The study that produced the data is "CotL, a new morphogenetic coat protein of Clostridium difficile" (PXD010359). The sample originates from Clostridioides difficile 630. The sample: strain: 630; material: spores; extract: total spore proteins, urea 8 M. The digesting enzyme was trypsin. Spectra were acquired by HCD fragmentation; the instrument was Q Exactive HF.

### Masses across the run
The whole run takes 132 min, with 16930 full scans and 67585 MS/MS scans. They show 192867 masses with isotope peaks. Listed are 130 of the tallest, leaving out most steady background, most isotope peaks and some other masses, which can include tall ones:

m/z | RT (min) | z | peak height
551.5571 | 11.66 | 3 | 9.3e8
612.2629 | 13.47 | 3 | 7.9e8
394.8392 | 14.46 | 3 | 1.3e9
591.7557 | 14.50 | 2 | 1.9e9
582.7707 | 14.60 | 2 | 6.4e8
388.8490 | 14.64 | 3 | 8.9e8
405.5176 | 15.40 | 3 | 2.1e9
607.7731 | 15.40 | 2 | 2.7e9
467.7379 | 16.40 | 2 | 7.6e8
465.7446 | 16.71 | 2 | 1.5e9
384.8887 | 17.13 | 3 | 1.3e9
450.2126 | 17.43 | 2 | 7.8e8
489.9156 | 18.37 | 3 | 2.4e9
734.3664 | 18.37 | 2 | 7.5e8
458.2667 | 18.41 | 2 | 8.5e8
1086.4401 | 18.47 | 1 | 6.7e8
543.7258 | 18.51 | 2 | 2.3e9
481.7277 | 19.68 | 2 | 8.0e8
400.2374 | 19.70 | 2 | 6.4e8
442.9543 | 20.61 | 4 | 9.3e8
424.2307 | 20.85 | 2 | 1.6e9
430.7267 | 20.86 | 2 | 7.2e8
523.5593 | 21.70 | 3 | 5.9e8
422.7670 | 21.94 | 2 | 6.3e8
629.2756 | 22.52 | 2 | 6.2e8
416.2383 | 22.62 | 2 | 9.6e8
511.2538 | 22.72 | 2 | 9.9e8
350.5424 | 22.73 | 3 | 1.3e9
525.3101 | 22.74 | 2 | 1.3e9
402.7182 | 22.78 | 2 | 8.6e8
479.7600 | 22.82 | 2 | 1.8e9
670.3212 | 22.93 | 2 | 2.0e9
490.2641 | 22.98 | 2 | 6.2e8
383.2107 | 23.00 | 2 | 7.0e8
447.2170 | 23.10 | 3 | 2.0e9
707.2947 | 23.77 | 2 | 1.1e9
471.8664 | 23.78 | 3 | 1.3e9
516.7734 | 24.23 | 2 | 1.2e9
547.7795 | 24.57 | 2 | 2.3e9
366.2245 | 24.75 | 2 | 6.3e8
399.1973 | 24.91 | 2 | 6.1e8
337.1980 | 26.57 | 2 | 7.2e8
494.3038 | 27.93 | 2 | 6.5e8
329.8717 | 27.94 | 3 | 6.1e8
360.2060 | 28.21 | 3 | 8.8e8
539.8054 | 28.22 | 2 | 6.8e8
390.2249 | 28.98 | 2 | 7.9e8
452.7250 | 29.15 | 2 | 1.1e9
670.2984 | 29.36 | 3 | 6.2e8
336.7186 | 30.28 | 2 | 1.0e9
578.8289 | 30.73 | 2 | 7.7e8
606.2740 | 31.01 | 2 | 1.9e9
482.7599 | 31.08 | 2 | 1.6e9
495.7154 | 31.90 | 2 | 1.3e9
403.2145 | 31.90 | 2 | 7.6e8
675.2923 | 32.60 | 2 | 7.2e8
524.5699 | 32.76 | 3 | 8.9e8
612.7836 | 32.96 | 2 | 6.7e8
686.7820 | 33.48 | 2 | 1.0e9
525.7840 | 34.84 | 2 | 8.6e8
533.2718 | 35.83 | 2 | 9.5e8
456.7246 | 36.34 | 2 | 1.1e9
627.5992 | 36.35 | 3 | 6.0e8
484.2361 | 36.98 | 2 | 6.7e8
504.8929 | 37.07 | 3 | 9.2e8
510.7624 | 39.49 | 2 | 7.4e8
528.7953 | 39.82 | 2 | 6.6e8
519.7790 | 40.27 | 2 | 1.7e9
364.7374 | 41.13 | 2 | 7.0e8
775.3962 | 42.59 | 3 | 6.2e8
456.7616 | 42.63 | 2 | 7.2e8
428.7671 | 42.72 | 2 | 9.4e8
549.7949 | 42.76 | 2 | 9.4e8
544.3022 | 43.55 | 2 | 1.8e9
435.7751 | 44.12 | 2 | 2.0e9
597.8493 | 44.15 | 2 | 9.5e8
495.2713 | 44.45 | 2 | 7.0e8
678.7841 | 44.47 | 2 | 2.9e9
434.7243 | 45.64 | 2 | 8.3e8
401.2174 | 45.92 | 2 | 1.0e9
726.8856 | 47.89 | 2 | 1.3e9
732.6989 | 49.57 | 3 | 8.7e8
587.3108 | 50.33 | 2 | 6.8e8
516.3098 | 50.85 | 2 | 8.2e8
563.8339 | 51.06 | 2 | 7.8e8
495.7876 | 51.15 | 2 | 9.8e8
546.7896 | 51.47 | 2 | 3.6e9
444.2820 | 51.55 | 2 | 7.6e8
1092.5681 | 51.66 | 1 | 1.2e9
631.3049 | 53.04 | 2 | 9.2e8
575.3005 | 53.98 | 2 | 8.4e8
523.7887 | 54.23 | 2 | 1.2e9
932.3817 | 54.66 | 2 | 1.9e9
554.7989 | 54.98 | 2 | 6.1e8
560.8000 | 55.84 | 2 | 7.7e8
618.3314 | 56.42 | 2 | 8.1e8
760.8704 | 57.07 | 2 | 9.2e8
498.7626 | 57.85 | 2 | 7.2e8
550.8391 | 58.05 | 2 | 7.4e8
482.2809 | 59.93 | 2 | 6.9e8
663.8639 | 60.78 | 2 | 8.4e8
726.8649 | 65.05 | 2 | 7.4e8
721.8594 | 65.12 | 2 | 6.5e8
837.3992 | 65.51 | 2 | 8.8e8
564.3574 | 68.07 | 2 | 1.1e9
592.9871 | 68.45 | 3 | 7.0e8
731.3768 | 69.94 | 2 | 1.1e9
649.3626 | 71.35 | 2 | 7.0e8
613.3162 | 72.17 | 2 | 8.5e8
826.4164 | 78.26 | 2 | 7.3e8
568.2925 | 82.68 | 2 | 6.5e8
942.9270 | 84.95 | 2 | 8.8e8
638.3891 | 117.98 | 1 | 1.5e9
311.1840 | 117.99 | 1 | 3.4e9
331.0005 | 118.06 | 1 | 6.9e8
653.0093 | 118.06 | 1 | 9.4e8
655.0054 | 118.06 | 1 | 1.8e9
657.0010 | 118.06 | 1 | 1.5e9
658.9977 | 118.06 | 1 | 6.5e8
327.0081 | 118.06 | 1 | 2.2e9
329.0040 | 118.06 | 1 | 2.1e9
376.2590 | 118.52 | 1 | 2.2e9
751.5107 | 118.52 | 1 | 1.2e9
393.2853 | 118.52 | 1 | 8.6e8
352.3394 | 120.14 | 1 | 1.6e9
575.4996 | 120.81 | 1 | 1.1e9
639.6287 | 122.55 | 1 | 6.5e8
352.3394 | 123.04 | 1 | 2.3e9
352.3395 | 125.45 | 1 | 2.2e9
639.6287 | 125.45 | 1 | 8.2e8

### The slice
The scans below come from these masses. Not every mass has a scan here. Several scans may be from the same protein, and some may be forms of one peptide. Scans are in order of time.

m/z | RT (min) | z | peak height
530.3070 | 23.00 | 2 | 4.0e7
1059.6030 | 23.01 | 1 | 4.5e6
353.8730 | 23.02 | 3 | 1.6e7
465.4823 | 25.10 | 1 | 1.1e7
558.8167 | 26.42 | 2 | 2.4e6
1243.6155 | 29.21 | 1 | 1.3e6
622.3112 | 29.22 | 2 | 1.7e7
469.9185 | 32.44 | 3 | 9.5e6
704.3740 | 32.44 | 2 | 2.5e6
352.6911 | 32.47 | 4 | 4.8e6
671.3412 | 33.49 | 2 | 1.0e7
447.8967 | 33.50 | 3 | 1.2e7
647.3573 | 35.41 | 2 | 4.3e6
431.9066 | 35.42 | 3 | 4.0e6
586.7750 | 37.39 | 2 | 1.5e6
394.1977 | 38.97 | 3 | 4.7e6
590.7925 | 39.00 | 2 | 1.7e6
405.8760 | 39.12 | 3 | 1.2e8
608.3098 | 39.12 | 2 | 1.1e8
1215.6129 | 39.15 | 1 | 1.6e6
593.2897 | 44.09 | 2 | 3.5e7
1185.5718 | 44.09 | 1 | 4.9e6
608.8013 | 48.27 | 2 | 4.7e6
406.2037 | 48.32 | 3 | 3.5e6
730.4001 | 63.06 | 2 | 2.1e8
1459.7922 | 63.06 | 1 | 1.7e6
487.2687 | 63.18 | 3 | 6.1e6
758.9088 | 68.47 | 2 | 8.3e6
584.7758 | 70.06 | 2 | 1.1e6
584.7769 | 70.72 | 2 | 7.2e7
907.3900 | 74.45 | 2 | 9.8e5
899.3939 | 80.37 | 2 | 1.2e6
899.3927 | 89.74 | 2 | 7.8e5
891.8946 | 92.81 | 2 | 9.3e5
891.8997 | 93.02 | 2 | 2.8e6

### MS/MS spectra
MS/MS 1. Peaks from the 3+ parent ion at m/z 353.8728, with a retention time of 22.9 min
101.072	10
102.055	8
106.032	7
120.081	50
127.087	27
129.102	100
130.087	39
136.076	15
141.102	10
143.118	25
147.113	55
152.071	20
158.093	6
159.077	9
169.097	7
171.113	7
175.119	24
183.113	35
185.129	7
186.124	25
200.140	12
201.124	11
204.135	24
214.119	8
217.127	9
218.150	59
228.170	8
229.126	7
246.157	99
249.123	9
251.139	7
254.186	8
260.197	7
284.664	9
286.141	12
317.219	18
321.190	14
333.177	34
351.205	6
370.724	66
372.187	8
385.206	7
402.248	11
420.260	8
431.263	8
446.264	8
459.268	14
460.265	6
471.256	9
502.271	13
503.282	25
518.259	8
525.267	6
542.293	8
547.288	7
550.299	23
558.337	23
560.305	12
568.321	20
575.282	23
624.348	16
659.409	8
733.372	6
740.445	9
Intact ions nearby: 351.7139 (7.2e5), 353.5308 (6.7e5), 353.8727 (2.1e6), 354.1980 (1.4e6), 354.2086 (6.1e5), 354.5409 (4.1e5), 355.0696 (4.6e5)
Putative peptide: VKVETGIDAK (confidence 0.99)
From: Hydrolase, NUDIX family (CD630_07900, Q189Y6)
Assigned peaks: 129.10 is y1-H2O, 218.15 is y2, 147.11 is y1, 130.09 is y1-NH3, 333.18 is y3, 503.28 is y5, 200.14 is y2-H2O, 286.14 is internal GID, 201.12 is y2-NH3, 102.06 is immonium E, 228.17 is b2, 446.26 is y4, 733.37 is y7

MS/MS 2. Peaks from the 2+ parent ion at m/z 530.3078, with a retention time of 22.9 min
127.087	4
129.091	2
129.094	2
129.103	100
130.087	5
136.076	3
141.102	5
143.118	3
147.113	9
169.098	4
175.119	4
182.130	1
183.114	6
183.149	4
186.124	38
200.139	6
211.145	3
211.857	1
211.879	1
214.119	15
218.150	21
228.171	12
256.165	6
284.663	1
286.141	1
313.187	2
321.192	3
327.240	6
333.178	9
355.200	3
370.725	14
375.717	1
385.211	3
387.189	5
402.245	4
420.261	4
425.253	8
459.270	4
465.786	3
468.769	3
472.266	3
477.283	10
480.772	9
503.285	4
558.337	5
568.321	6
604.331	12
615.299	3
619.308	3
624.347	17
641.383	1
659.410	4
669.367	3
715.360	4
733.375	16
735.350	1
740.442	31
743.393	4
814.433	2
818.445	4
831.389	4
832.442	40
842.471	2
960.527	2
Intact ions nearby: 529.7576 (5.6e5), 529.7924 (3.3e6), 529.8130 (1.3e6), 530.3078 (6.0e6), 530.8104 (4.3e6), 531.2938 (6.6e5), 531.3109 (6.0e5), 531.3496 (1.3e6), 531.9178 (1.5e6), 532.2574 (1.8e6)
The same neutral mass as scan 1, at another charge and at about the same time. Shared peaks include scan 1's b2, y1, y2, y3, y5 and y7.
Putative peptide: VKVETGIDAK (confidence 0.99)
From: Hydrolase, NUDIX family (CD630_07900, Q189Y6)
Assigned peaks: 129.10 is y1-H2O, 832.44 is y8, 218.15 is y2, 733.38 is y7, 604.33 is y6, 228.17 is b2, 147.11 is y1, 333.18 is y3, 480.77 is y9++, 200.14 is y2-H2O, 327.24 is b3, 387.19 is internal VETG, 130.09 is y1-NH3, 503.29 is y5, 715.36 is y7-H2O, 211.15 is b2-NH3, 814.43 is y8-H2O, 842.47 is b8, 286.14 is internal GID

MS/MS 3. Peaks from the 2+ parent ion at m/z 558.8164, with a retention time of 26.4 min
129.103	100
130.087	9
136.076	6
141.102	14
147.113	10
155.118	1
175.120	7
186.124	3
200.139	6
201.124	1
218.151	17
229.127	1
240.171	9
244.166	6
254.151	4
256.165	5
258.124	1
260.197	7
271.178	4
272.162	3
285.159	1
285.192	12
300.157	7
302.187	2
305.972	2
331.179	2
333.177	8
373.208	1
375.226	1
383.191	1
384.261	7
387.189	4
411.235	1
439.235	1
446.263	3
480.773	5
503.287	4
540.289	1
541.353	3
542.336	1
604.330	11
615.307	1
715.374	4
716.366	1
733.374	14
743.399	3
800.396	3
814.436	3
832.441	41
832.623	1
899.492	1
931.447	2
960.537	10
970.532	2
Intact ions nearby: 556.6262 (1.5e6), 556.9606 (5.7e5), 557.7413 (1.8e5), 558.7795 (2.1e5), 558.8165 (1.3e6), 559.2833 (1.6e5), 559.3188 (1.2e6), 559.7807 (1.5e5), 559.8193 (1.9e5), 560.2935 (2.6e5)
Against scan 2, this peptide measures about 57.02 Da heavier. Shared peaks include that scan's y1, y2, y3, y5, y6, y7, y8 and y9++. Moved by the same mass: that scan's b2 to 285.19, b3 to 384.26, b8 to 899.49.
Putative peptide: [Carbamidomethyl]-VKVETGIDAK (confidence 0.85)
From: Hydrolase, NUDIX family (CD630_07900, Q189Y6)
Assigned peaks: 129.10 is a1, 832.44 is y8, 218.15 is y2, 733.37 is y7, 285.19 is b2, 604.33 is y6, 960.54 is y9, 147.11 is y1, 130.09 is y1-NH3, 333.18 is y3, 384.26 is b3, 300.16 is internal IDA, 200.14 is y2-H2O, 480.77 is y9++, 387.19 is internal VETG, 254.15 is internal TGI-H2O, 503.29 is y5, 272.16 is internal TGI, 814.44 is y8-H2O, 446.26 is y4, 201.12 is y2-NH3, 899.49 is b8

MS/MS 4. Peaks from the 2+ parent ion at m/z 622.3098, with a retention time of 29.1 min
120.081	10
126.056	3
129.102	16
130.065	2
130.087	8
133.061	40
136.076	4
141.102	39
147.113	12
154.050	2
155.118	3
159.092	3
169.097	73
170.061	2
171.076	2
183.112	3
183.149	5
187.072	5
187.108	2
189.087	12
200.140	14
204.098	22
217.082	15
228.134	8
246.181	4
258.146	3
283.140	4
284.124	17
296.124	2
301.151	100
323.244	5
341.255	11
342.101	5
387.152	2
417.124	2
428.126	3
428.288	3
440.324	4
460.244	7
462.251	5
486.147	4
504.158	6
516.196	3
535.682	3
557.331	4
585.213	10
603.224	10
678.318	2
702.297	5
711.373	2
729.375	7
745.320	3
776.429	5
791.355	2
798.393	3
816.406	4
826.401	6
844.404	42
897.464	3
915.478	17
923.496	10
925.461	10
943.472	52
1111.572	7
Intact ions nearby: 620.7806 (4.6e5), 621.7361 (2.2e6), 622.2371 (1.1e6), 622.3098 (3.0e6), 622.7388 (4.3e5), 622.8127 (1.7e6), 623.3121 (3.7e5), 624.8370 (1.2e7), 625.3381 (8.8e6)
Putative peptide: KLVSEGDDVPAN (confidence 0.99)
From: Hydrolase, NUDIX family (CD630_07900, Q189Y6)
Assigned peaks: 301.15 is y3, 169.10 is internal PA, 943.47 is b9, 844.40 is b8, 133.06 is y1, 141.10 is internal PA-CO, 204.10 is y2, 284.12 is y3-NH3, 915.48 is a9, 217.08 is internal SE, 189.09 is internal SE-CO, 341.26 is b3, 925.46 is b9-H2O, 1111.57 is b11, 729.38 is b7, 826.40 is b8-H2O, 323.24 is b3-H2O, 187.07 is y2-NH3, 557.33 is b5, 816.41 is a8, 283.14 is y3-H2O, 428.29 is b4, 387.15 is internal GDDV, 187.11 is internal VS, 711.37 is b7-H2O, 417.12 is internal EGDD

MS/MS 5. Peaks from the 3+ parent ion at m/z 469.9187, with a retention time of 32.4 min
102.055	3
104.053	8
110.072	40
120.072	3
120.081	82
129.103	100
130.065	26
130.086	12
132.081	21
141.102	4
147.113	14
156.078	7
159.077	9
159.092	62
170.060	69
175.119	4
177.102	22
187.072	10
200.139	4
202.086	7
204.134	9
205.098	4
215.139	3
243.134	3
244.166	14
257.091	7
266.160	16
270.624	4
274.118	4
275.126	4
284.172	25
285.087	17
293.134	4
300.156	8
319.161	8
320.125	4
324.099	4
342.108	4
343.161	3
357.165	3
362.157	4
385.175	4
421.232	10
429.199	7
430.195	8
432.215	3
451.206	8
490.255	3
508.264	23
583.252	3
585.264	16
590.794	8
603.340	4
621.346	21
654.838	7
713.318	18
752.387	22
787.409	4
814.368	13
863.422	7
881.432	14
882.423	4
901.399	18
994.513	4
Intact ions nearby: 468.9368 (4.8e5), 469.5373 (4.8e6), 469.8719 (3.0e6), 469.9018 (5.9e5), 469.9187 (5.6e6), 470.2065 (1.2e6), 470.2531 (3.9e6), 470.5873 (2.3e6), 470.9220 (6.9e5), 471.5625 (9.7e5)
Putative peptide: VKDALEMLSHHK (confidence 0.99)
From: Hydrolase, NUDIX family (CD630_07900, Q189Y6)
Assigned peaks: 129.10 is y1-H2O, 110.07 is immonium H, 284.17 is y2, 508.26 is y4, 752.39 is y6, 621.35 is y5, 266.16 is y2-H2O, 881.43 is y7, 147.11 is y1, 130.09 is y1-NH3, 421.23 is y3, 590.79 is y10++, 104.05 is immonium M, 300.16 is internal DAL, 654.84 is y11++, 863.42 is y7-H2O, 429.20 is internal DALE, 787.41 is b7, 362.16 is internal SHH, 603.34 is y5-H2O, 994.51 is y8, 490.26 is y4-H2O, 432.22 is y7-H2O++, 102.06 is immonium E

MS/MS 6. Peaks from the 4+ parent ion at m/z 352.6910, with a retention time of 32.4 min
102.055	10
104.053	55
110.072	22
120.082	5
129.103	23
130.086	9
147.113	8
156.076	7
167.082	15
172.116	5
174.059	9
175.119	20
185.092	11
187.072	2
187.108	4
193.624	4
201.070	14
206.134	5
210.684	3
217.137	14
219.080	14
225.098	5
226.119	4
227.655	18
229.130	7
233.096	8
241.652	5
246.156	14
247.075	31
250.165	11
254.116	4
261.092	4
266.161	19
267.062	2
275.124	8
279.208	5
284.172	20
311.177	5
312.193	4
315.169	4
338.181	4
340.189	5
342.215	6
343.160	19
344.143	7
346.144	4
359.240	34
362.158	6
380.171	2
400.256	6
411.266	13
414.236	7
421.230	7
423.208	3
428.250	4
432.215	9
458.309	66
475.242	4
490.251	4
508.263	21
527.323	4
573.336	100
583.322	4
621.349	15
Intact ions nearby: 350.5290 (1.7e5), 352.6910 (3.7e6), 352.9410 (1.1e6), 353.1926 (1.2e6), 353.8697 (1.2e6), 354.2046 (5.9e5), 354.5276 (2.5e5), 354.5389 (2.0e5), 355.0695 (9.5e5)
The same neutral mass as scan 5, in a different charge state and at about the same time. The peaks in common include scan 5's y1, y2, y3, y4 and y5.
Putative peptide: VKDALEMLSHHK (confidence 0.99)
From: Hydrolase, NUDIX family (CD630_07900, Q189Y6)
Assigned peaks: 104.05 is immonium M, 129.10 is y1-H2O, 110.07 is immonium H, 508.26 is y4, 284.17 is y2, 266.16 is y2-H2O, 621.35 is y5, 102.06 is immonium E, 130.09 is y1-NH3, 432.22 is y7-H2O++, 147.11 is y1, 421.23 is y3, 414.24 is b4, 362.16 is internal SHH, 311.18 is y5++, 490.25 is y4-H2O, 428.25 is internal KDAL, 475.24 is internal LSHH, 338.18 is internal LSH, 315.17 is internal KDA, 527.32 is b5

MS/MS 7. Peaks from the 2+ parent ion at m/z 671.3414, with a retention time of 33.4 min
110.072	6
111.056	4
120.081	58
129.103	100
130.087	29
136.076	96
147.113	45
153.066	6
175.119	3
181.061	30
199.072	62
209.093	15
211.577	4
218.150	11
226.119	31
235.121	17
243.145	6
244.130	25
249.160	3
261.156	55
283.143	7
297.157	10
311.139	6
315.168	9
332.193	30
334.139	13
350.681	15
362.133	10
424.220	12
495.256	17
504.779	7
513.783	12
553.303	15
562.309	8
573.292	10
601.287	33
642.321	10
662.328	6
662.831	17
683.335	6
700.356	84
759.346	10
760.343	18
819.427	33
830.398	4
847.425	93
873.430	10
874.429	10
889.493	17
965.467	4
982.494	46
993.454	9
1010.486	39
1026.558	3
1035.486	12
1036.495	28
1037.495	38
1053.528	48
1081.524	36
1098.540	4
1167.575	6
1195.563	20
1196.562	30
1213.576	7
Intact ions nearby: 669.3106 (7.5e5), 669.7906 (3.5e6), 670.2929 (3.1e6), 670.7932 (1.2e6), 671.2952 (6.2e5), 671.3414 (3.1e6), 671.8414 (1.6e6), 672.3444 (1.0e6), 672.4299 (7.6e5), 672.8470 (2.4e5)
Putative peptide: RC[Carbamidomethyl]AGGVVFYANK (confidence 0.99)
From: Hydrolase, NUDIX family (CD630_07900, Q189Y6)
Assigned peaks: 129.10 is y1-H2O, 136.08 is immonium Y, 847.43 is b8, 700.36 is b7, 120.08 is immonium F, 261.16 is y2, 1053.53 is a10, 982.49 is a9, 147.11 is y1, 1010.49 is b9, 1081.52 is b10, 819.43 is a8, 601.29 is b6, 332.19 is y3, 130.09 is y1-NH3, 244.13 is y2-NH3, 1195.56 is b11, 662.83 is parent-NH3++, 495.26 is y4, 350.68 is b7++, 424.22 is b8++, 573.29 is a6, 642.32 is y5, 993.45 is b9-NH3, 315.17 is y3-NH3, 283.14 is internal FY-CO, 311.14 is internal FY, 683.34 is b7-NH3, 243.15 is y2-H2O, 1167.58 is a11, 830.40 is b8-NH3

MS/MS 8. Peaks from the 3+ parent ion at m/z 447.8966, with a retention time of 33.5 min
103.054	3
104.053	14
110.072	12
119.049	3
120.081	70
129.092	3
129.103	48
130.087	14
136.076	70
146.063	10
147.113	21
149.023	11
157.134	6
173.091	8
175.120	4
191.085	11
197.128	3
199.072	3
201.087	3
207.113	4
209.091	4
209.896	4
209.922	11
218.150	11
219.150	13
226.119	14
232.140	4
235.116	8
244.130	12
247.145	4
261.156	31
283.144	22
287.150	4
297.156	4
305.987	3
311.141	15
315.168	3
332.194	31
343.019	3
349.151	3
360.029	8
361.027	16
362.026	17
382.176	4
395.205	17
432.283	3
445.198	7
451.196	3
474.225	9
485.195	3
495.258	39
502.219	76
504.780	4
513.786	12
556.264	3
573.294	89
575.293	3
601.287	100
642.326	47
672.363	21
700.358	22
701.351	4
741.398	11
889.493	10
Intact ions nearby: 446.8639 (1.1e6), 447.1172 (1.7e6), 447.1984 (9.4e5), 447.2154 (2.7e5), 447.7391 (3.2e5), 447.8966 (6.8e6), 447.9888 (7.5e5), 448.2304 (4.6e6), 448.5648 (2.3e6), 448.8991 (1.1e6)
Same neutral mass as scan 7, at another charge and at about the same time. Shared peaks include scan 7's b6, b7, y1, y2, y3, y4 and y5.
Putative peptide: RC[Carbamidomethyl]AGGVVFYANK (confidence 0.99)
From: Hydrolase, NUDIX family (CD630_07900, Q189Y6)
Assigned peaks: 601.29 is b6, 573.29 is a6, 502.22 is b5, 136.08 is immonium Y, 120.08 is immonium F, 129.10 is y1-H2O, 642.33 is y5, 495.26 is y4, 332.19 is y3, 261.16 is y2, 283.14 is internal FY-CO, 700.36 is b7, 672.36 is a7, 147.11 is y1, 311.14 is internal FY, 130.09 is y1-NH3, 219.15 is internal VF-CO, 244.13 is y2-NH3, 741.40 is y6, 474.23 is a5, 445.20 is b4, 247.15 is internal VF, 382.18 is internal FYA, 315.17 is y3-NH3, 349.15 is internal YAN, 485.20 is b5-NH3

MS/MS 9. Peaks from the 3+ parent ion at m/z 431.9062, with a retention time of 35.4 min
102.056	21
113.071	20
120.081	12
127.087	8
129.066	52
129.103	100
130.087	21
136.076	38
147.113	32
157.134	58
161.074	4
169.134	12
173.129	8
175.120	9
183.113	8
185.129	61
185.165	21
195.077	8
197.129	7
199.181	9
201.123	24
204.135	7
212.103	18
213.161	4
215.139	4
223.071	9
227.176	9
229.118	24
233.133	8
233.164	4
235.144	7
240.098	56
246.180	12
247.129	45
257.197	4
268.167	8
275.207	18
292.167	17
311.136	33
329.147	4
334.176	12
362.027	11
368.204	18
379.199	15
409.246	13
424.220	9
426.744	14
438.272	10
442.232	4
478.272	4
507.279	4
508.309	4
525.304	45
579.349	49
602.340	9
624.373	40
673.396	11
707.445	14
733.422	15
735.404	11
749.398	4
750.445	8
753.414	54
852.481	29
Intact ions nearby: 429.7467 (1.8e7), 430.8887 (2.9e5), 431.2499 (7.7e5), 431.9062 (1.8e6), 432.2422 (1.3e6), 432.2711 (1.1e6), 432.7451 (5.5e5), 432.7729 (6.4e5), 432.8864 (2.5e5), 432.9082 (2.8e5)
Putative peptide: EQALVEVSYKK (confidence 0.99)
From: Hydrolase, NUDIX family (CD630_07900, Q189Y6)
Assigned peaks: 129.10 is y1-H2O, 240.10 is b2-H2O, 753.41 is y6, 525.30 is y4, 624.37 is y5, 136.08 is immonium Y, 311.14 is b3-H2O, 147.11 is y1, 852.48 is y7, 102.06 is a1, 130.09 is y1-NH3, 275.21 is y2, 368.20 is y6-H2O++, 379.20 is internal SYK, 426.74 is y7++, 735.40 is y6-H2O, 438.27 is y3, 424.22 is b4-H2O, 257.20 is y2-H2O, 442.23 is b4, 329.15 is b3

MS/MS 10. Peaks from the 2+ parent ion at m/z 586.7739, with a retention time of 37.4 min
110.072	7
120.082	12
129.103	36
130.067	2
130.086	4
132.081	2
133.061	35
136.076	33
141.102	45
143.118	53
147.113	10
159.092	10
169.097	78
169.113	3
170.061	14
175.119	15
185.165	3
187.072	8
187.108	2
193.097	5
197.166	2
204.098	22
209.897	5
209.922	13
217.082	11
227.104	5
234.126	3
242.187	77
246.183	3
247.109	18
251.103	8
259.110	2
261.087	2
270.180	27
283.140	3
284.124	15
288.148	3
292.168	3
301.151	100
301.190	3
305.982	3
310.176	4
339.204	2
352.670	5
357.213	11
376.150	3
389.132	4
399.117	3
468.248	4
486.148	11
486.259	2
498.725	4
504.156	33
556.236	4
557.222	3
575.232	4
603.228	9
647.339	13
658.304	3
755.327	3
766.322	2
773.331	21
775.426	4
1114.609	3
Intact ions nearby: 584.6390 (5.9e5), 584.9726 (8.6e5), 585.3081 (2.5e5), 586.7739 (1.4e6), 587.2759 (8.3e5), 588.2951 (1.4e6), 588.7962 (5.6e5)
Compared with scan 4, the neutral mass is about 71.07 Da lighter. Recurring here: scan 4's y1, y2 and y3. Moved by the same mass: scan 4's b3 to 270.18 (b2 here), b4 to 357.21 (b3 here), b5 to 486.26 (b4 here), b7 to 658.30 (b6 here), b8 to 773.33 (b7 here).
Putative peptide: [Carbamidomethyl]-LVSEGDDVPAN (confidence 0.70)
From: Hydrolase, NUDIX family (CD630_07900, Q189Y6), if the peptide is right
Assigned peaks: 301.15 is y3, 169.10 is internal PA, 242.19 is a2, 143.12 is a1, 141.10 is internal PA-CO, 133.06 is y1, 270.18 is b2, 204.10 is y2, 773.33 is b7, 284.12 is y3-NH3, 357.21 is b3, 217.08 is internal SE, 187.07 is y2-NH3, 468.25 is b4-H2O, 389.13 is internal SEGD, 283.14 is y3-H2O, 755.33 is b7-H2O, 658.30 is b6, 339.20 is b3-H2O, 187.11 is internal VS, 486.26 is b4

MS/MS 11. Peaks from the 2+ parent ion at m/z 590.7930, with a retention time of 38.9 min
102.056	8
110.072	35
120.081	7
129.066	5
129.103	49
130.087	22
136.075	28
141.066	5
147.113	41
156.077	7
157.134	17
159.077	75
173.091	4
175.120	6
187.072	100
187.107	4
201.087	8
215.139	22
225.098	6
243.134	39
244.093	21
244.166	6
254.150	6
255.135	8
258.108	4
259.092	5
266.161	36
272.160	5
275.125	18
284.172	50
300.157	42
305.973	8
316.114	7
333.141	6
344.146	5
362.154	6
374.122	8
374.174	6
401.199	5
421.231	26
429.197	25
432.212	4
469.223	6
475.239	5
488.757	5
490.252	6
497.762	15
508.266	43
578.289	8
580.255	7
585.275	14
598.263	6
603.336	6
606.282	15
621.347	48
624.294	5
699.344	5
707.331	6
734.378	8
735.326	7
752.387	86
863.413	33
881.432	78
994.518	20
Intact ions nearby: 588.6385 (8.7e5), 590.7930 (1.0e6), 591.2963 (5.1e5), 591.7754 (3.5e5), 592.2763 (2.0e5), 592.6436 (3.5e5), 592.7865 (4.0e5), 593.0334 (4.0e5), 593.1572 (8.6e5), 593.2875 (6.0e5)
Against scan 5, the neutral mass is about 227.16 Da lighter. Shared peaks include that scan's y1, y2, y3, y4, y5, y6, y7 and y8.
Putative peptide: DALEMLSHHK (confidence 0.99)
From: Hydrolase, NUDIX family (CD630_07900, Q189Y6)
Assigned peaks: 187.07 is b2, 752.39 is y6, 881.43 is y7, 159.08 is a2, 284.17 is y2, 129.10 is y1-H2O, 621.35 is y5, 508.27 is y4, 300.16 is b3, 147.11 is y1, 243.13 is internal LE, 266.16 is y2-H2O, 110.07 is immonium H, 863.41 is y7-H2O, 421.23 is y3, 429.20 is b4, 215.14 is internal LE-CO, 130.09 is y1-NH3, 994.52 is y8, 275.13 is internal HH, 497.76 is y8++, 102.06 is immonium E, 734.38 is y6-H2O, 374.17 is internal LEM, 603.34 is y5-H2O, 490.25 is y4-H2O, 225.10 is internal SH, 469.22 is internal MLSH, 272.16 is a3, 475.24 is internal LSHH, 488.76 is y8-H2O++, 432.21 is y7-H2O++

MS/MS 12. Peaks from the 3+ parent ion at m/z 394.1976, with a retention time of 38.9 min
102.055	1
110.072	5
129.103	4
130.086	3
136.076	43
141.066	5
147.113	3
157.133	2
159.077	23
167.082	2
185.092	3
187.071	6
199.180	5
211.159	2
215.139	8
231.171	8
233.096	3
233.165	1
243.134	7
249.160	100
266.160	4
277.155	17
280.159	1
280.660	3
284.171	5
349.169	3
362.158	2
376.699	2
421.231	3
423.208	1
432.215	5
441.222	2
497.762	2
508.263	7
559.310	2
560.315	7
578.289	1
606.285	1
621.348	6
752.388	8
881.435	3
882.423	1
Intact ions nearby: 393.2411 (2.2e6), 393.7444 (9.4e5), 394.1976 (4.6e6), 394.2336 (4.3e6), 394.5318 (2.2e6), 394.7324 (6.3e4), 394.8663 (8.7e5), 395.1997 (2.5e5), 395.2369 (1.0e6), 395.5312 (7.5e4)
Same neutral mass as scan 11, at another charge and at about the same time. Recurring here: that scan's y1, y2, y3, y4, y5, y6, y7 and y8++.
Putative peptide: DALEMLSHHK (confidence 0.99)
From: Hydrolase, NUDIX family (CD630_07900, Q189Y6)
Assigned peaks: 159.08 is a2, 752.39 is y6, 508.26 is y4, 621.35 is y5, 187.07 is b2, 432.22 is y7-H2O++, 284.17 is y2, 110.07 is immonium H, 266.16 is y2-H2O, 129.10 is y1-H2O, 147.11 is y1, 881.44 is y7, 421.23 is y3, 130.09 is y1-NH3, 376.70 is y6++, 497.76 is y8++, 441.22 is y7++, 362.16 is internal SHH, 102.06 is immonium E

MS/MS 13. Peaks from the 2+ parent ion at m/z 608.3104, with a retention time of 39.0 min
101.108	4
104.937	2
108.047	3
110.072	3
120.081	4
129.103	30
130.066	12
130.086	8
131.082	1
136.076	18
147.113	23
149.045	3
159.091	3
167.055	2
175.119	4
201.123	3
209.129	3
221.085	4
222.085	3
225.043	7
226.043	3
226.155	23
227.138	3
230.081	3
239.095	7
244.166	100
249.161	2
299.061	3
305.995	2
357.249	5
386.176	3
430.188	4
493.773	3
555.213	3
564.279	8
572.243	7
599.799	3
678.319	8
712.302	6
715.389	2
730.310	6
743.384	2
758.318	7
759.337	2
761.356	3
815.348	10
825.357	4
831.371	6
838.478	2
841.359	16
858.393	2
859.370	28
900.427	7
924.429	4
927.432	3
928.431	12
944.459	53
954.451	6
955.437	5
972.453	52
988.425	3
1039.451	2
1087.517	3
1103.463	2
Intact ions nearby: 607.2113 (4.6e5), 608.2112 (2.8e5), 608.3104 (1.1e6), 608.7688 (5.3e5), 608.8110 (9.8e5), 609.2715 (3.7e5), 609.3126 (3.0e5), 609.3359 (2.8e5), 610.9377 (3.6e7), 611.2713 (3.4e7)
Putative peptide: NDRGEWTLPK (confidence 0.99)
From: Hydrolase, NUDIX family (CD630_07900, Q189Y6)
Assigned peaks: 244.17 is y2, 944.46 is a8, 972.45 is b8, 129.10 is y1-H2O, 859.37 is b7, 147.11 is y1, 226.16 is y2-H2O, 841.36 is b7-H2O, 130.09 is y1-NH3, 572.24 is b5, 758.32 is b6, 831.37 is a7, 954.45 is b8-H2O, 357.25 is y3, 430.19 is b7++, 101.11 is immonium K, 599.80 is parent-NH3++, 493.77 is y8++, 159.09 is immonium W, 386.18 is b3, 555.21 is b5-NH3, 227.14 is y2-NH3

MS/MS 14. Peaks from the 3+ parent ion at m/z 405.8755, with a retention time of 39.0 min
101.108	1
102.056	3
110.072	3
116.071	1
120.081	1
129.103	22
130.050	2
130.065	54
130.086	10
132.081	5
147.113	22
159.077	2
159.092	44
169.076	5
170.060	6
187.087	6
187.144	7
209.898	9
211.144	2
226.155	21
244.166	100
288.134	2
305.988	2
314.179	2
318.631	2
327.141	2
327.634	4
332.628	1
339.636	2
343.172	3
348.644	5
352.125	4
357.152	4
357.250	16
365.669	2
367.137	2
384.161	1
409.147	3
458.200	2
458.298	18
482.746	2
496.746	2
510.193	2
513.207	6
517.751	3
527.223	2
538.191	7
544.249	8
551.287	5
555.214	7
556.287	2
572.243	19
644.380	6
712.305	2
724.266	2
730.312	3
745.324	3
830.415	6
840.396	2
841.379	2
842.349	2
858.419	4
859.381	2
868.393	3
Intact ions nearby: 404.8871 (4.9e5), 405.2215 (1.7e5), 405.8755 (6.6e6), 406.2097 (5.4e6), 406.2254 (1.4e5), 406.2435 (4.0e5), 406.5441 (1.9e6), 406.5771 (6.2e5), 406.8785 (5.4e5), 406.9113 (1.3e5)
Same neutral mass as scan 13, at another charge and at about the same time. The peaks in common include that scan's b5, y1, y2 and y3.
Putative peptide: NDRGEWTLPK (confidence 0.99)
From: Hydrolase, NUDIX family (CD630_07900, Q189Y6)
Assigned peaks: 244.17 is y2, 159.09 is immonium W, 147.11 is y1, 129.10 is y1-H2O, 226.16 is y2-H2O, 572.24 is b5, 458.30 is y4, 357.25 is y3, 130.09 is y1-NH3, 544.25 is a5, 555.21 is b5-NH3, 644.38 is y5, 551.29 is y9++, 102.06 is immonium E, 343.17 is internal RGE, 314.18 is y5-NH3++, 458.20 is internal DRGE, 211.14 is internal LP, 842.35 is b7-NH3, 288.13 is internal WT, 101.11 is immonium K

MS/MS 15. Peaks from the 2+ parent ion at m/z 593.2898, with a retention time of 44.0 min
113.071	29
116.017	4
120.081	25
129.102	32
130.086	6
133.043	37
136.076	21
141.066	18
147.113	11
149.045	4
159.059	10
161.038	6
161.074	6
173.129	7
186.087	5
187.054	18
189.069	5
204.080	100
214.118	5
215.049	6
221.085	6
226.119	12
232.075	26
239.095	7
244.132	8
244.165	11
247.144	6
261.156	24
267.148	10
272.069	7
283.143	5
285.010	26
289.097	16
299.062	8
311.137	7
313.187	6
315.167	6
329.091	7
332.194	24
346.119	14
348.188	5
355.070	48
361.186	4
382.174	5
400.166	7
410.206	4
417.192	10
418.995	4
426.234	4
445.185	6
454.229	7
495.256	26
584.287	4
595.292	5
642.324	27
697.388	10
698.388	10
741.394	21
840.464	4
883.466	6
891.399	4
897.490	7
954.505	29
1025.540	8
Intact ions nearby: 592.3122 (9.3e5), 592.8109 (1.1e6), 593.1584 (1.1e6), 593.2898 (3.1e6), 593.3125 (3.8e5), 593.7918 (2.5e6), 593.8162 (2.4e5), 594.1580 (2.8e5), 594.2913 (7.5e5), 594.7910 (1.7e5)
Compared with scan 8, this peptide measures about 156.10 Da lighter. Recurring here: that scan's y1, y2, y3, y4, y5 and y6. Moved by the same mass: scan 8's b4 to 289.10 (b3 here), b5 to 346.12 (b4 here), b6 to 445.19 (b5 here).
Putative peptide: C[Carbamidomethyl]AGGVVFYANK (confidence 0.99)
From: Hydrolase, NUDIX family (CD630_07900, Q189Y6)
Assigned peaks: 204.08 is a2, 133.04 is a1, 129.10 is y1-H2O, 954.51 is y9, 642.32 is y5, 232.08 is b2, 495.26 is y4, 120.08 is immonium F, 332.19 is y3, 261.16 is y2, 741.39 is y6, 136.08 is immonium Y, 289.10 is b3, 346.12 is b4, 147.11 is y1, 417.19 is a5, 244.13 is y2-NH3, 1025.54 is y10, 311.14 is internal FY, 897.49 is y8, 313.19 is internal GGVV, 445.19 is b5, 130.09 is y1-NH3, 247.14 is internal VF, 315.17 is y3-NH3, 283.14 is internal FY-CO, 186.09 is internal AN, 214.12 is internal GGV, 382.17 is internal FYA, 410.21 is internal VFY, 840.46 is y7, 584.29 is parent-H2O++

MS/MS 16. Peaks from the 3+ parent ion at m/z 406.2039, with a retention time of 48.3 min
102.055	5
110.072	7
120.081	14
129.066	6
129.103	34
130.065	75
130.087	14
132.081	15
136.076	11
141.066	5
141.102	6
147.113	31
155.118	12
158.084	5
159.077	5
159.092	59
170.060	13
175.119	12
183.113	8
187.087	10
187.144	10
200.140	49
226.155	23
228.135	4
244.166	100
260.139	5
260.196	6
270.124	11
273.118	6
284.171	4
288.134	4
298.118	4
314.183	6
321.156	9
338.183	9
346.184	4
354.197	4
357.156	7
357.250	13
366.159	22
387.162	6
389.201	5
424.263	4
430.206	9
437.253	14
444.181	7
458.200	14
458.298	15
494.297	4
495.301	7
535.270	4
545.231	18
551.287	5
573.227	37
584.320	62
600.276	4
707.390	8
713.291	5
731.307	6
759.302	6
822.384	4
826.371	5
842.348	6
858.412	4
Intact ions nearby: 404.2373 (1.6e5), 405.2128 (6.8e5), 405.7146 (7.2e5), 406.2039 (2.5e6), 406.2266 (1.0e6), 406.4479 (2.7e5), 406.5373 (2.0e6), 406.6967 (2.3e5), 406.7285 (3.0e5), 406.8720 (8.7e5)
Relative to scan 13, this peptide measures about 0.98 Da heavier. Shared peaks include that scan's y1, y2 and y3. Shifted by that mass: that scan's b3 to 387.16, b5 to 573.23, b6 to 759.30.
Putative peptide: N[Deamidated]DRGEWTLPK (confidence 0.99)
From: Hydrolase, NUDIX family (CD630_07900, Q189Y6)
Assigned peaks: 244.17 is y2, 159.09 is immonium W, 573.23 is b5, 129.10 is y1-H2O, 147.11 is y1, 226.16 is y2-H2O, 545.23 is a5, 458.30 is y4, 130.09 is y1-NH3, 458.20 is internal DRGE, 357.25 is y3, 444.18 is b4, 842.35 is b7-H2O, 759.30 is b6, 387.16 is b3, 731.31 is a6, 102.06 is immonium E, 551.29 is y9++

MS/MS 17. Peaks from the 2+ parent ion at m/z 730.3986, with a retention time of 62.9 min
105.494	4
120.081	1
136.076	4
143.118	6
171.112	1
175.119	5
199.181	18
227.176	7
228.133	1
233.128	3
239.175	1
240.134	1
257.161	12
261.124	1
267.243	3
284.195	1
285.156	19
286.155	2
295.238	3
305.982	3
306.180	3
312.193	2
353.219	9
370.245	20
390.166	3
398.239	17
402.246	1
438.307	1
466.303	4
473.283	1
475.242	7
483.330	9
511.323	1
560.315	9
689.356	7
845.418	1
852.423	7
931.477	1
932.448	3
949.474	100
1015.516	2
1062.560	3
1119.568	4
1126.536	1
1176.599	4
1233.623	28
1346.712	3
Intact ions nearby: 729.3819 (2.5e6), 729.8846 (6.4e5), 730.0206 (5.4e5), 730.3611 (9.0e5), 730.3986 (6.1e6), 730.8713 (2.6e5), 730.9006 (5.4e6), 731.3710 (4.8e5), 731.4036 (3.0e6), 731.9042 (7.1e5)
Putative peptide: ILGGGLPYESAVQR (confidence 0.99)
From: Hydrolase, NUDIX family (CD630_07900, Q189Y6)
Assigned peaks: 949.47 is y8, 1233.62 is y12, 370.25 is a5, 285.16 is internal LGGG, 199.18 is a2, 398.24 is b5, 560.32 is y5, 483.33 is a6, 475.24 is y8++, 689.36 is y6, 227.18 is b2, 852.42 is y7, 143.12 is internal LG-CO, 175.12 is y1, 1119.57 is y10, 136.08 is immonium Y, 1176.60 is y11, 1062.56 is y9, 932.45 is y8-NH3, 390.17 is internal PYE, 1346.71 is y13, 233.13 is internal PY-CO, 286.16 is y2-NH3, 473.28 is y4, 511.32 is b6, 228.13 is internal VQ, 261.12 is internal PY, 171.11 is internal LG, 402.25 is y3, 284.20 is b3

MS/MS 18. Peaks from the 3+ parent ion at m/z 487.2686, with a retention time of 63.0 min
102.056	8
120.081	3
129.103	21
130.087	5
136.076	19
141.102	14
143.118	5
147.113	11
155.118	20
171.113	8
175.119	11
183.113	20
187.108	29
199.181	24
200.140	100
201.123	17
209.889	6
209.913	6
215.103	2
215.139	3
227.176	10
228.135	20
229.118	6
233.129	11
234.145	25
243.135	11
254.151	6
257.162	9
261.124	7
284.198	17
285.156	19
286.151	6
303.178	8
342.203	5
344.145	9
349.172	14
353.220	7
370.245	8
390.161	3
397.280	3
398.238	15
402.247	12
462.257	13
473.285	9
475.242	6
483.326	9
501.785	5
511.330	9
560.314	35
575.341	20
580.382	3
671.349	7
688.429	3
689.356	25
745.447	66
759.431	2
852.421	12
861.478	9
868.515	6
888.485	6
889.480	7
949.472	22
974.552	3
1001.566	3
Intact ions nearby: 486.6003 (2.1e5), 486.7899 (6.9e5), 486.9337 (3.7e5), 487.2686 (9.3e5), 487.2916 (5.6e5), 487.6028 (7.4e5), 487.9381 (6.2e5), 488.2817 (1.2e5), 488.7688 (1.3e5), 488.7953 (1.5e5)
Same neutral mass as scan 17, in a different charge state and at about the same time. Shared peaks include that scan's y1, y3, y4, y5, y6, y7, y8 and y8++.
Putative peptide: ILGGGLPYESAVQR (confidence 0.99)
From: Hydrolase, NUDIX family (CD630_07900, Q189Y6)
Assigned peaks: 560.31 is y5, 689.36 is y6, 199.18 is a2, 949.47 is y8, 228.14 is internal LGG, 285.16 is internal LGGG, 136.08 is immonium Y, 284.20 is b3, 398.24 is b5, 402.25 is y3, 852.42 is y7, 175.12 is y1, 227.18 is b2, 483.33 is a6, 511.33 is b6, 473.29 is y4, 102.06 is immonium E, 303.18 is y2, 370.25 is a5, 671.35 is y6-H2O, 286.15 is y2-NH3, 475.24 is y8++

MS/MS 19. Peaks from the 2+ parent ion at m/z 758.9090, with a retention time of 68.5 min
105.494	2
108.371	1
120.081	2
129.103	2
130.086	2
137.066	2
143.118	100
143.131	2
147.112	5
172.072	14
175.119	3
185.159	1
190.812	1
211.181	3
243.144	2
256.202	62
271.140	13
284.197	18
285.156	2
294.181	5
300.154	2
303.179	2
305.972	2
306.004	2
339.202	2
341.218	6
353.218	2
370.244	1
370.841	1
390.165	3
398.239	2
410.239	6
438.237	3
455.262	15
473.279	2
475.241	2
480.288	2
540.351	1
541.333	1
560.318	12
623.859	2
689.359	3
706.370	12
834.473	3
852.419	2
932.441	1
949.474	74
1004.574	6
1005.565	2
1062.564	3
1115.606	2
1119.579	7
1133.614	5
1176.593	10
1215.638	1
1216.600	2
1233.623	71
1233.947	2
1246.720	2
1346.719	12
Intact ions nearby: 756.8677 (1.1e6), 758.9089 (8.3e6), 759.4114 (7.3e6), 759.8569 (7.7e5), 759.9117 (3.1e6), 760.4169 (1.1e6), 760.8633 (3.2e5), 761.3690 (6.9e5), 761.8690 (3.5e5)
Compared with scan 18, this peptide measures about 57.02 Da heavier. Shared peaks include that scan's y1, y2, y4, y5, y6, y7, y8 and y8++. Shifted by that mass: scan 18's b2 to 284.20, b3 to 341.22, b5 to 455.26.
Putative peptide: [Carbamidomethyl]-ILGGGLPYESAVQR (confidence 0.85)
From: Hydrolase, NUDIX family (CD630_07900, Q189Y6)
Assigned peaks: 143.12 is a1, 949.47 is y8, 1233.62 is y12, 256.20 is a2, 284.20 is b2, 455.26 is b5, 172.07 is internal GGG, 560.32 is y5, 1346.72 is y13, 1176.59 is y11, 1119.58 is y10, 341.22 is b3, 390.17 is internal PYE, 175.12 is y1, 689.36 is y6, 1062.56 is y9, 285.16 is internal LGGG, 852.42 is y7, 398.24 is b4, 1216.60 is y12-NH3, 303.18 is y2, 473.28 is y4, 475.24 is y8++, 932.44 is y8-NH3, 370.24 is a4

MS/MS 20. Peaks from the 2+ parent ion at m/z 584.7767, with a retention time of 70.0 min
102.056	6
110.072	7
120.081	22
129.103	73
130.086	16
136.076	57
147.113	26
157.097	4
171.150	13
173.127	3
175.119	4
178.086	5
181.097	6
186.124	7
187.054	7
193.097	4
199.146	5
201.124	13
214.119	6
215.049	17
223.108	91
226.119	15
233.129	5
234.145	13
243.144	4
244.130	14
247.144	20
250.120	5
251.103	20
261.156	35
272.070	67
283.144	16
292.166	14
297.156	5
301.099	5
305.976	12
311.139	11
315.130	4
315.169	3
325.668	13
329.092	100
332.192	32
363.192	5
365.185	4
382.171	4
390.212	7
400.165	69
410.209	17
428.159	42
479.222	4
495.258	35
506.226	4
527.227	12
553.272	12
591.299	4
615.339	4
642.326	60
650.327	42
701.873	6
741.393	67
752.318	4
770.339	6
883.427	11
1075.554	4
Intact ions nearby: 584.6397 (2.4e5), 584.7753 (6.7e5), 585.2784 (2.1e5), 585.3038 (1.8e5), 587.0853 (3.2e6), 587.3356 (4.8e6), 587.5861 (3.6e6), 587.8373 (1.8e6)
Relative to scan 15, this peptide measures about 17.03 Da lighter. The peaks in common include scan 15's y1, y2, y3, y4, y5 and y6. Moved by the same mass: scan 15's b2 to 215.05, b3 to 272.07, b4 to 329.09, b5 to 428.16.
Putative peptide: C[Pyro-carbamidomethyl]AGGVVFYANK (confidence 0.75)
From: Hydrolase, NUDIX family (CD630_07900, Q189Y6), if the peptide is right
Assigned peaks: 329.09 is b4, 129.10 is y1-H2O, 400.17 is a5, 272.07 is b3, 741.39 is y6, 642.33 is y5, 136.08 is immonium Y, 428.16 is b5, 495.26 is y4, 261.16 is y2, 332.19 is y3, 147.11 is y1, 120.08 is immonium F, 247.14 is internal VF, 410.21 is internal VFY, 215.05 is b2, 130.09 is y1-NH3, 283.14 is internal FY-CO, 244.13 is y2-NH3, 171.15 is internal VV-CO, 527.23 is b6, 311.14 is internal FY, 187.05 is a2, 214.12 is internal GGV, 301.10 is a4, 199.15 is internal VV, 157.10 is internal GV, 243.14 is y2-H2O, 315.17 is y3-NH3

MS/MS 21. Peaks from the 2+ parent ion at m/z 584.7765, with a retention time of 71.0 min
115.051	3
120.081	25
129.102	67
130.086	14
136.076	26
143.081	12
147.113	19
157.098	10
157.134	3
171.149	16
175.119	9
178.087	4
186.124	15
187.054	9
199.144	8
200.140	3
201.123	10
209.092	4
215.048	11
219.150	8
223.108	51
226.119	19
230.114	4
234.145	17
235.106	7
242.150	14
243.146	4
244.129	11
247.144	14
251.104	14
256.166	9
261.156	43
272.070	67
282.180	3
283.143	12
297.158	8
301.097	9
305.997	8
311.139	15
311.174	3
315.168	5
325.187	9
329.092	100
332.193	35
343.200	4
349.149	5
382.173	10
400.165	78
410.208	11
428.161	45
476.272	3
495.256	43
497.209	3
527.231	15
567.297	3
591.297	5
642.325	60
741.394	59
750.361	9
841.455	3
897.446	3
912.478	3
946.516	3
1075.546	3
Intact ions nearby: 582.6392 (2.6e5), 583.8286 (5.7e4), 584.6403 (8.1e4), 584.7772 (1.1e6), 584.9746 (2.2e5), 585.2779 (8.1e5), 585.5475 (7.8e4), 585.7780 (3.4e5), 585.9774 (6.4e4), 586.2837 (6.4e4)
Compared with scan 15, the neutral mass is about 17.03 Da lighter. The peaks in common include that scan's y1, y2, y3, y4, y5 and y6. Moved by the same mass: scan 15's b2 to 215.05, b3 to 272.07, b4 to 329.09, b5 to 428.16.
Putative peptide: C[Pyro-carbamidomethyl]AGGVVFYANK (confidence 0.75)
From: Hydrolase, NUDIX family (CD630_07900, Q189Y6), if the peptide is right
Assigned peaks: 329.09 is b4, 400.17 is a5, 272.07 is b3, 129.10 is y1-H2O, 642.33 is y5, 741.39 is y6, 428.16 is b5, 495.26 is y4, 261.16 is y2, 332.19 is y3, 136.08 is immonium Y, 120.08 is immonium F, 147.11 is y1, 171.15 is internal VV-CO, 527.23 is b6, 311.14 is internal FY, 130.09 is y1-NH3, 247.14 is internal VF, 283.14 is internal FY-CO, 410.21 is internal VFY, 244.13 is y2-NH3, 215.05 is b2, 382.17 is internal FYA, 157.10 is internal GV, 187.05 is a2, 256.17 is internal GVV, 301.10 is a4, 219.15 is internal VF-CO, 199.14 is internal VV, 235.11 is internal YA, 349.15 is internal YAN, 315.17 is y3-NH3, 243.15 is y2-H2O, 115.05 is internal GG

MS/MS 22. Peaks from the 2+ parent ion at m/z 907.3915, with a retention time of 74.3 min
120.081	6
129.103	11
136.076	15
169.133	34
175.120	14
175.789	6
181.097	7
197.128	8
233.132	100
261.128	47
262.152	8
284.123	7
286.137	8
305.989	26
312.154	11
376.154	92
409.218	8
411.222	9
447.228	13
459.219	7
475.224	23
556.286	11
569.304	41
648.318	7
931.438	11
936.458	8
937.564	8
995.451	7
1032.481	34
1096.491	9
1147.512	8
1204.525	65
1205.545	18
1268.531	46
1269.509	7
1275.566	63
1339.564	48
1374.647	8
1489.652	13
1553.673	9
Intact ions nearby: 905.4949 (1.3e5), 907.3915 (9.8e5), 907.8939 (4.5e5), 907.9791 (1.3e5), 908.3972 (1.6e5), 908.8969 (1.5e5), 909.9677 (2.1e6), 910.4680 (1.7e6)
Putative peptide: M[Oxidation]IDVAGDTM[Oxidation]YEFFSR (confidence 0.99)
From: Hydrolase, NUDIX family (CD630_07900, Q189Y6)
Assigned peaks: 233.13 is a2, 376.15 is b3, 1204.53 is y10-CH4SO, 1275.57 is y11-CH4SO, 1339.56 is y11, 261.13 is b2, 1268.53 is y10, 1032.48 is y8-CH4SO, 475.22 is b4, 136.08 is immonium Y, 175.12 is y1, 447.23 is a4, 931.44 is y7-CH4SO, 556.29 is y4, 312.15 is b3-CH4SO, 1553.67 is y13, 1096.49 is y8, 411.22 is b4-CH4SO, 262.15 is y2, 1147.51 is y9-CH4SO, 197.13 is b2-CH4SO, 409.22 is y3, 120.08 is immonium F

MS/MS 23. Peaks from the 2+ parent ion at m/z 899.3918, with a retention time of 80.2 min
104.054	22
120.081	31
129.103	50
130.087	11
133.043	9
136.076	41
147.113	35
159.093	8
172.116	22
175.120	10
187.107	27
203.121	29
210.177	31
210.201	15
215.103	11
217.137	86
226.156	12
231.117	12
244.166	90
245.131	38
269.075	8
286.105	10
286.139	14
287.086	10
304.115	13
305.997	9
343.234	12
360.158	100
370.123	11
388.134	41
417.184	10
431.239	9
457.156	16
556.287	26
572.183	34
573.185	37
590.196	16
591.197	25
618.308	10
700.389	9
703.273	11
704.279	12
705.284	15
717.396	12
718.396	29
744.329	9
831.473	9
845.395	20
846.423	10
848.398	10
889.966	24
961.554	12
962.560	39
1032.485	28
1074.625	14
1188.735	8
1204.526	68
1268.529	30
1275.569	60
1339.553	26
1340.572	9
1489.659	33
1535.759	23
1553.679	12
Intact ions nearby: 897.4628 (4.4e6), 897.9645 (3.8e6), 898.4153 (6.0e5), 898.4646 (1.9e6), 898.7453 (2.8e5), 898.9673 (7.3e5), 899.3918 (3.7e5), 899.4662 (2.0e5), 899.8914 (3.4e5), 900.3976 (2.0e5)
Against scan 22, the neutral mass is about 16.00 Da lighter. Recurring here: scan 22's y1, y4, y10, y11 and y13. Moved by the same mass: scan 22's b2 to 245.13, b3 to 360.16.
Putative peptide: MIDVAGDTM[Oxidation]YEFFSR (confidence 0.98)
From: Hydrolase, NUDIX family (CD630_07900, Q189Y6)
Assigned peaks: 360.16 is b3, 217.14 is a2, 1204.53 is y10-CH4SO, 1275.57 is y11-CH4SO, 136.08 is immonium Y, 245.13 is b2, 1489.66 is y13-CH4SO, 120.08 is immonium F, 1268.53 is y10, 1032.49 is y8-CH4SO, 1339.55 is y11, 556.29 is y4, 104.05 is immonium M, 286.14 is internal DVA, 1553.68 is y13, 175.12 is y1, 848.40 is y6

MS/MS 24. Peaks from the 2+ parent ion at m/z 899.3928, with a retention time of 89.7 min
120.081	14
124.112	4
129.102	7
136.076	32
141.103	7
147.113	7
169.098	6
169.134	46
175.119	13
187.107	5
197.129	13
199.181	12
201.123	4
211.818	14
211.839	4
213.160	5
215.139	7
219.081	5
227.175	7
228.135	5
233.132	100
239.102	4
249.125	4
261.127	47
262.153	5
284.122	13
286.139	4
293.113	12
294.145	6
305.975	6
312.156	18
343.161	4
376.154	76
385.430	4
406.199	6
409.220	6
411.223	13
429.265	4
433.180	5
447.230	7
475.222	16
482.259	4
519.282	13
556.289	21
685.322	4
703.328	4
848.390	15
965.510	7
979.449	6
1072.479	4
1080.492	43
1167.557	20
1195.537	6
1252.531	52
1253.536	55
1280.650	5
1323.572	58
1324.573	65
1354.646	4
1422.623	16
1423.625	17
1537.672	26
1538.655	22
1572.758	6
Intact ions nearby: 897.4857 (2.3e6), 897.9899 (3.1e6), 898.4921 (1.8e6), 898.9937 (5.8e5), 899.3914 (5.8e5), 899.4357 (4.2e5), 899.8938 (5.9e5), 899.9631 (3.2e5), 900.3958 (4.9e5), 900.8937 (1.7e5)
Same precursor as scan 23, but 10 min later. A modification may sit on another residue here, which would move the fragments between the two sites. The peaks in common include scan 23's y1, y4 and y6.
Putative peptide: M[Oxidation]IDVAGDTMYEFFSR (confidence 0.99)
From: Hydrolase, NUDIX family (CD630_07900, Q189Y6)
Assigned peaks: 233.13 is a2, 376.15 is b3, 1324.57 is y11 13C, 1323.57 is y11, 1253.54 is y10 13C, 1252.53 is y10, 261.13 is b2, 1080.49 is y8, 136.08 is immonium Y, 1537.67 is y13, 556.29 is y4, 312.16 is b3-CH4SO, 1423.63 is y12 13C, 475.22 is b4, 1422.62 is y12, 848.39 is y6, 120.08 is immonium F, 411.22 is b4-CH4SO, 197.13 is b2-CH4SO, 175.12 is y1, 293.11 is internal YE, 447.23 is a4, 409.22 is y3, 979.45 is y7, 262.15 is y2, 228.14 is internal VAG, 286.14 is internal DVA, 685.32 is y5, 482.26 is b5-CH4SO, 343.16 is internal DVAG

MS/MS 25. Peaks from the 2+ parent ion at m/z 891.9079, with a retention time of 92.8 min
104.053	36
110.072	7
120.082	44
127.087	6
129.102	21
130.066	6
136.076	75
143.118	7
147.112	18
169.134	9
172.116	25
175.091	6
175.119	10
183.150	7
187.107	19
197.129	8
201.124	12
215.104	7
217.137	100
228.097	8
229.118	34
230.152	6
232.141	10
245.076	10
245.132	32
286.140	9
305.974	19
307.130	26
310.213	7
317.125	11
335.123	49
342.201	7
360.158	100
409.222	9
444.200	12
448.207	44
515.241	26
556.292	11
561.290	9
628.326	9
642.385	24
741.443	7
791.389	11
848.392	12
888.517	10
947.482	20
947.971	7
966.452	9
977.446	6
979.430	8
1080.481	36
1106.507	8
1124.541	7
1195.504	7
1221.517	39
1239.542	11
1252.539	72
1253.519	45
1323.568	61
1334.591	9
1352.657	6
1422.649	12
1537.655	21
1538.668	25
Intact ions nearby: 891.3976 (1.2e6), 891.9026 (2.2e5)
Putative peptide: MIDVAGDTMYEFFSR as its M+1 isotope (confidence 0.90)
From: Hydrolase, NUDIX family (CD630_07900, Q189Y6)
Assigned peaks: 217.14 is a2, 360.16 is b3, 136.08 is immonium Y, 1252.54 is y10, 1323.57 is y11, 120.08 is immonium F, 104.05 is immonium M, 1080.48 is y8, 229.12 is internal ID, 245.13 is b2, 1538.67 is y13 13C, 1537.66 is y13, 187.11 is internal DV-CO, 201.12 is internal ID-CO, 848.39 is y6, 1422.65 is y12, 556.29 is y4, 175.12 is y1, 286.14 is internal DVA, 409.22 is y3, 979.43 is y7, 215.10 is internal DV, 1195.50 is y9

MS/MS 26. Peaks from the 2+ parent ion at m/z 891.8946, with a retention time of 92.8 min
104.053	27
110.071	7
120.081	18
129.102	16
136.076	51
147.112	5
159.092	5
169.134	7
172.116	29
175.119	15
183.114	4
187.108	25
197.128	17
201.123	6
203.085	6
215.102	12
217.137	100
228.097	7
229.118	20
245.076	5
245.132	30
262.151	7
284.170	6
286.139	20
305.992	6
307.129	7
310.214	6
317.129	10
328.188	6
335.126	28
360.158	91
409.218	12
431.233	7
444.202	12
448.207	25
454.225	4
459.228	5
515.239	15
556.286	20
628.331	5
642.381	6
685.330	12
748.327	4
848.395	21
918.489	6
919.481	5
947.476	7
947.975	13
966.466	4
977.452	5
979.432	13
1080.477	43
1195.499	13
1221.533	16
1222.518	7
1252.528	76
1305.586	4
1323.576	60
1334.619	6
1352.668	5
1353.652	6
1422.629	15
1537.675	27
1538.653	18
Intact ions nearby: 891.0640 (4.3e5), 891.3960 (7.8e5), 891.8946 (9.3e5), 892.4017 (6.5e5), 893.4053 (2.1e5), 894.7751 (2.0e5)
Putative peptide: MIDVAGDTMYEFFSR as its M+1 isotope (confidence 0.99)
From: Hydrolase, NUDIX family (CD630_07900, Q189Y6)
Assigned peaks: 217.14 is a2, 360.16 is b3, 1252.53 is y10, 1323.58 is y11, 136.08 is immonium Y, 1080.48 is y8, 245.13 is b2, 104.05 is immonium M, 1537.68 is y13, 187.11 is internal DV-CO, 848.40 is y6, 229.12 is internal ID, 286.14 is internal DVA, 556.29 is y4, 120.08 is immonium F, 175.12 is y1, 1422.63 is y12, 1195.50 is y9, 979.43 is y7, 215.10 is internal DV, 409.22 is y3, 685.33 is y5, 431.23 is a4, 262.15 is y2, 328.19 is internal IDV, 201.12 is internal ID-CO, 459.23 is b4

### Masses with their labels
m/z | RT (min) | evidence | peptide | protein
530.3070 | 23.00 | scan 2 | VKVETGIDAK | Hydrolase, NUDIX family (Q189Y6)
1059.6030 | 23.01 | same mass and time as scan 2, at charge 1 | VKVETGIDAK | Hydrolase, NUDIX family (Q189Y6)
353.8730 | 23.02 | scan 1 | VKVETGIDAK | Hydrolase, NUDIX family (Q189Y6)
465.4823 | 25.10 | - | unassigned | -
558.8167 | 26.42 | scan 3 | [Carbamidomethyl]-VKVETGIDAK | Hydrolase, NUDIX family (Q189Y6)
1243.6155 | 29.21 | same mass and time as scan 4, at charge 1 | KLVSEGDDVPAN | Hydrolase, NUDIX family (Q189Y6)
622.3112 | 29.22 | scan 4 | KLVSEGDDVPAN | Hydrolase, NUDIX family (Q189Y6)
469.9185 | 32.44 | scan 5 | VKDALEMLSHHK | Hydrolase, NUDIX family (Q189Y6)
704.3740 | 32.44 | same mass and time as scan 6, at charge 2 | VKDALEMLSHHK | Hydrolase, NUDIX family (Q189Y6)
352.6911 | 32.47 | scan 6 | VKDALEMLSHHK | Hydrolase, NUDIX family (Q189Y6)
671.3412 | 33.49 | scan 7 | RC[Carbamidomethyl]AGGVVFYANK | Hydrolase, NUDIX family (Q189Y6)
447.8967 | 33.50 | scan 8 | RC[Carbamidomethyl]AGGVVFYANK | Hydrolase, NUDIX family (Q189Y6)
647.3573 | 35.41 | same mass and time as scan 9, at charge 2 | EQALVEVSYKK | Hydrolase, NUDIX family (Q189Y6)
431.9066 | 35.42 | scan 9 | EQALVEVSYKK | Hydrolase, NUDIX family (Q189Y6)
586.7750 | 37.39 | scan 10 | [Carbamidomethyl]-LVSEGDDVPAN (uncertain) | Hydrolase, NUDIX family (Q189Y6), if the peptide is right
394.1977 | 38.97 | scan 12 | DALEMLSHHK | Hydrolase, NUDIX family (Q189Y6)
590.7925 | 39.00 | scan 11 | DALEMLSHHK | Hydrolase, NUDIX family (Q189Y6)
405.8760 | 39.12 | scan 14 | NDRGEWTLPK | Hydrolase, NUDIX family (Q189Y6)
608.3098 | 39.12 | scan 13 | NDRGEWTLPK | Hydrolase, NUDIX family (Q189Y6)
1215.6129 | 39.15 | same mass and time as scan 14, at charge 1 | NDRGEWTLPK | Hydrolase, NUDIX family (Q189Y6)
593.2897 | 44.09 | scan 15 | C[Carbamidomethyl]AGGVVFYANK | Hydrolase, NUDIX family (Q189Y6)
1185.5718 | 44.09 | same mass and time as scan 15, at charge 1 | C[Carbamidomethyl]AGGVVFYANK | Hydrolase, NUDIX family (Q189Y6)
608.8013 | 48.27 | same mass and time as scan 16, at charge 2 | N[Deamidated]DRGEWTLPK | Hydrolase, NUDIX family (Q189Y6)
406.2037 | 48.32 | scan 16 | N[Deamidated]DRGEWTLPK | Hydrolase, NUDIX family (Q189Y6)
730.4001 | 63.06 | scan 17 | ILGGGLPYESAVQR | Hydrolase, NUDIX family (Q189Y6)
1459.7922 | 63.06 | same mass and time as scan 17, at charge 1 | ILGGGLPYESAVQR | Hydrolase, NUDIX family (Q189Y6)
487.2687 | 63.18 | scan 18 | ILGGGLPYESAVQR | Hydrolase, NUDIX family (Q189Y6)
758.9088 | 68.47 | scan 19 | [Carbamidomethyl]-ILGGGLPYESAVQR | Hydrolase, NUDIX family (Q189Y6)
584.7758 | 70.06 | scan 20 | C[Pyro-carbamidomethyl]AGGVVFYANK (uncertain) | Hydrolase, NUDIX family (Q189Y6), if the peptide is right
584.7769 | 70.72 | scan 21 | C[Pyro-carbamidomethyl]AGGVVFYANK (uncertain) | Hydrolase, NUDIX family (Q189Y6), if the peptide is right
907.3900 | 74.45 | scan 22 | M[Oxidation]IDVAGDTM[Oxidation]YEFFSR | Hydrolase, NUDIX family (Q189Y6)
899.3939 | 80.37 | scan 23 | MIDVAGDTM[Oxidation]YEFFSR | Hydrolase, NUDIX family (Q189Y6)
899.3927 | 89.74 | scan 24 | M[Oxidation]IDVAGDTMYEFFSR | Hydrolase, NUDIX family (Q189Y6)
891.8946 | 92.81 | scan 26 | MIDVAGDTMYEFFSR as its M+1 isotope | Hydrolase, NUDIX family (Q189Y6)
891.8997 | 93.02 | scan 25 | MIDVAGDTMYEFFSR as its M+1 isotope | Hydrolase, NUDIX family (Q189Y6)

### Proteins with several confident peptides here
- Scans 1, 2, 3, 4, 5, 6, 7, 8, 9, 11, 12, 13, 14, 15, 16, 17, 18, 19, 22, 23, 24, 25 and 26: 10 peptides of Hydrolase, NUDIX family (CD630_07900, Q189Y6). These scans cover residues 5-16, 22-31, 34-72, 108-130 and 136-147 of its 147 residues. Scans 10, 20 and 21 may belong here too.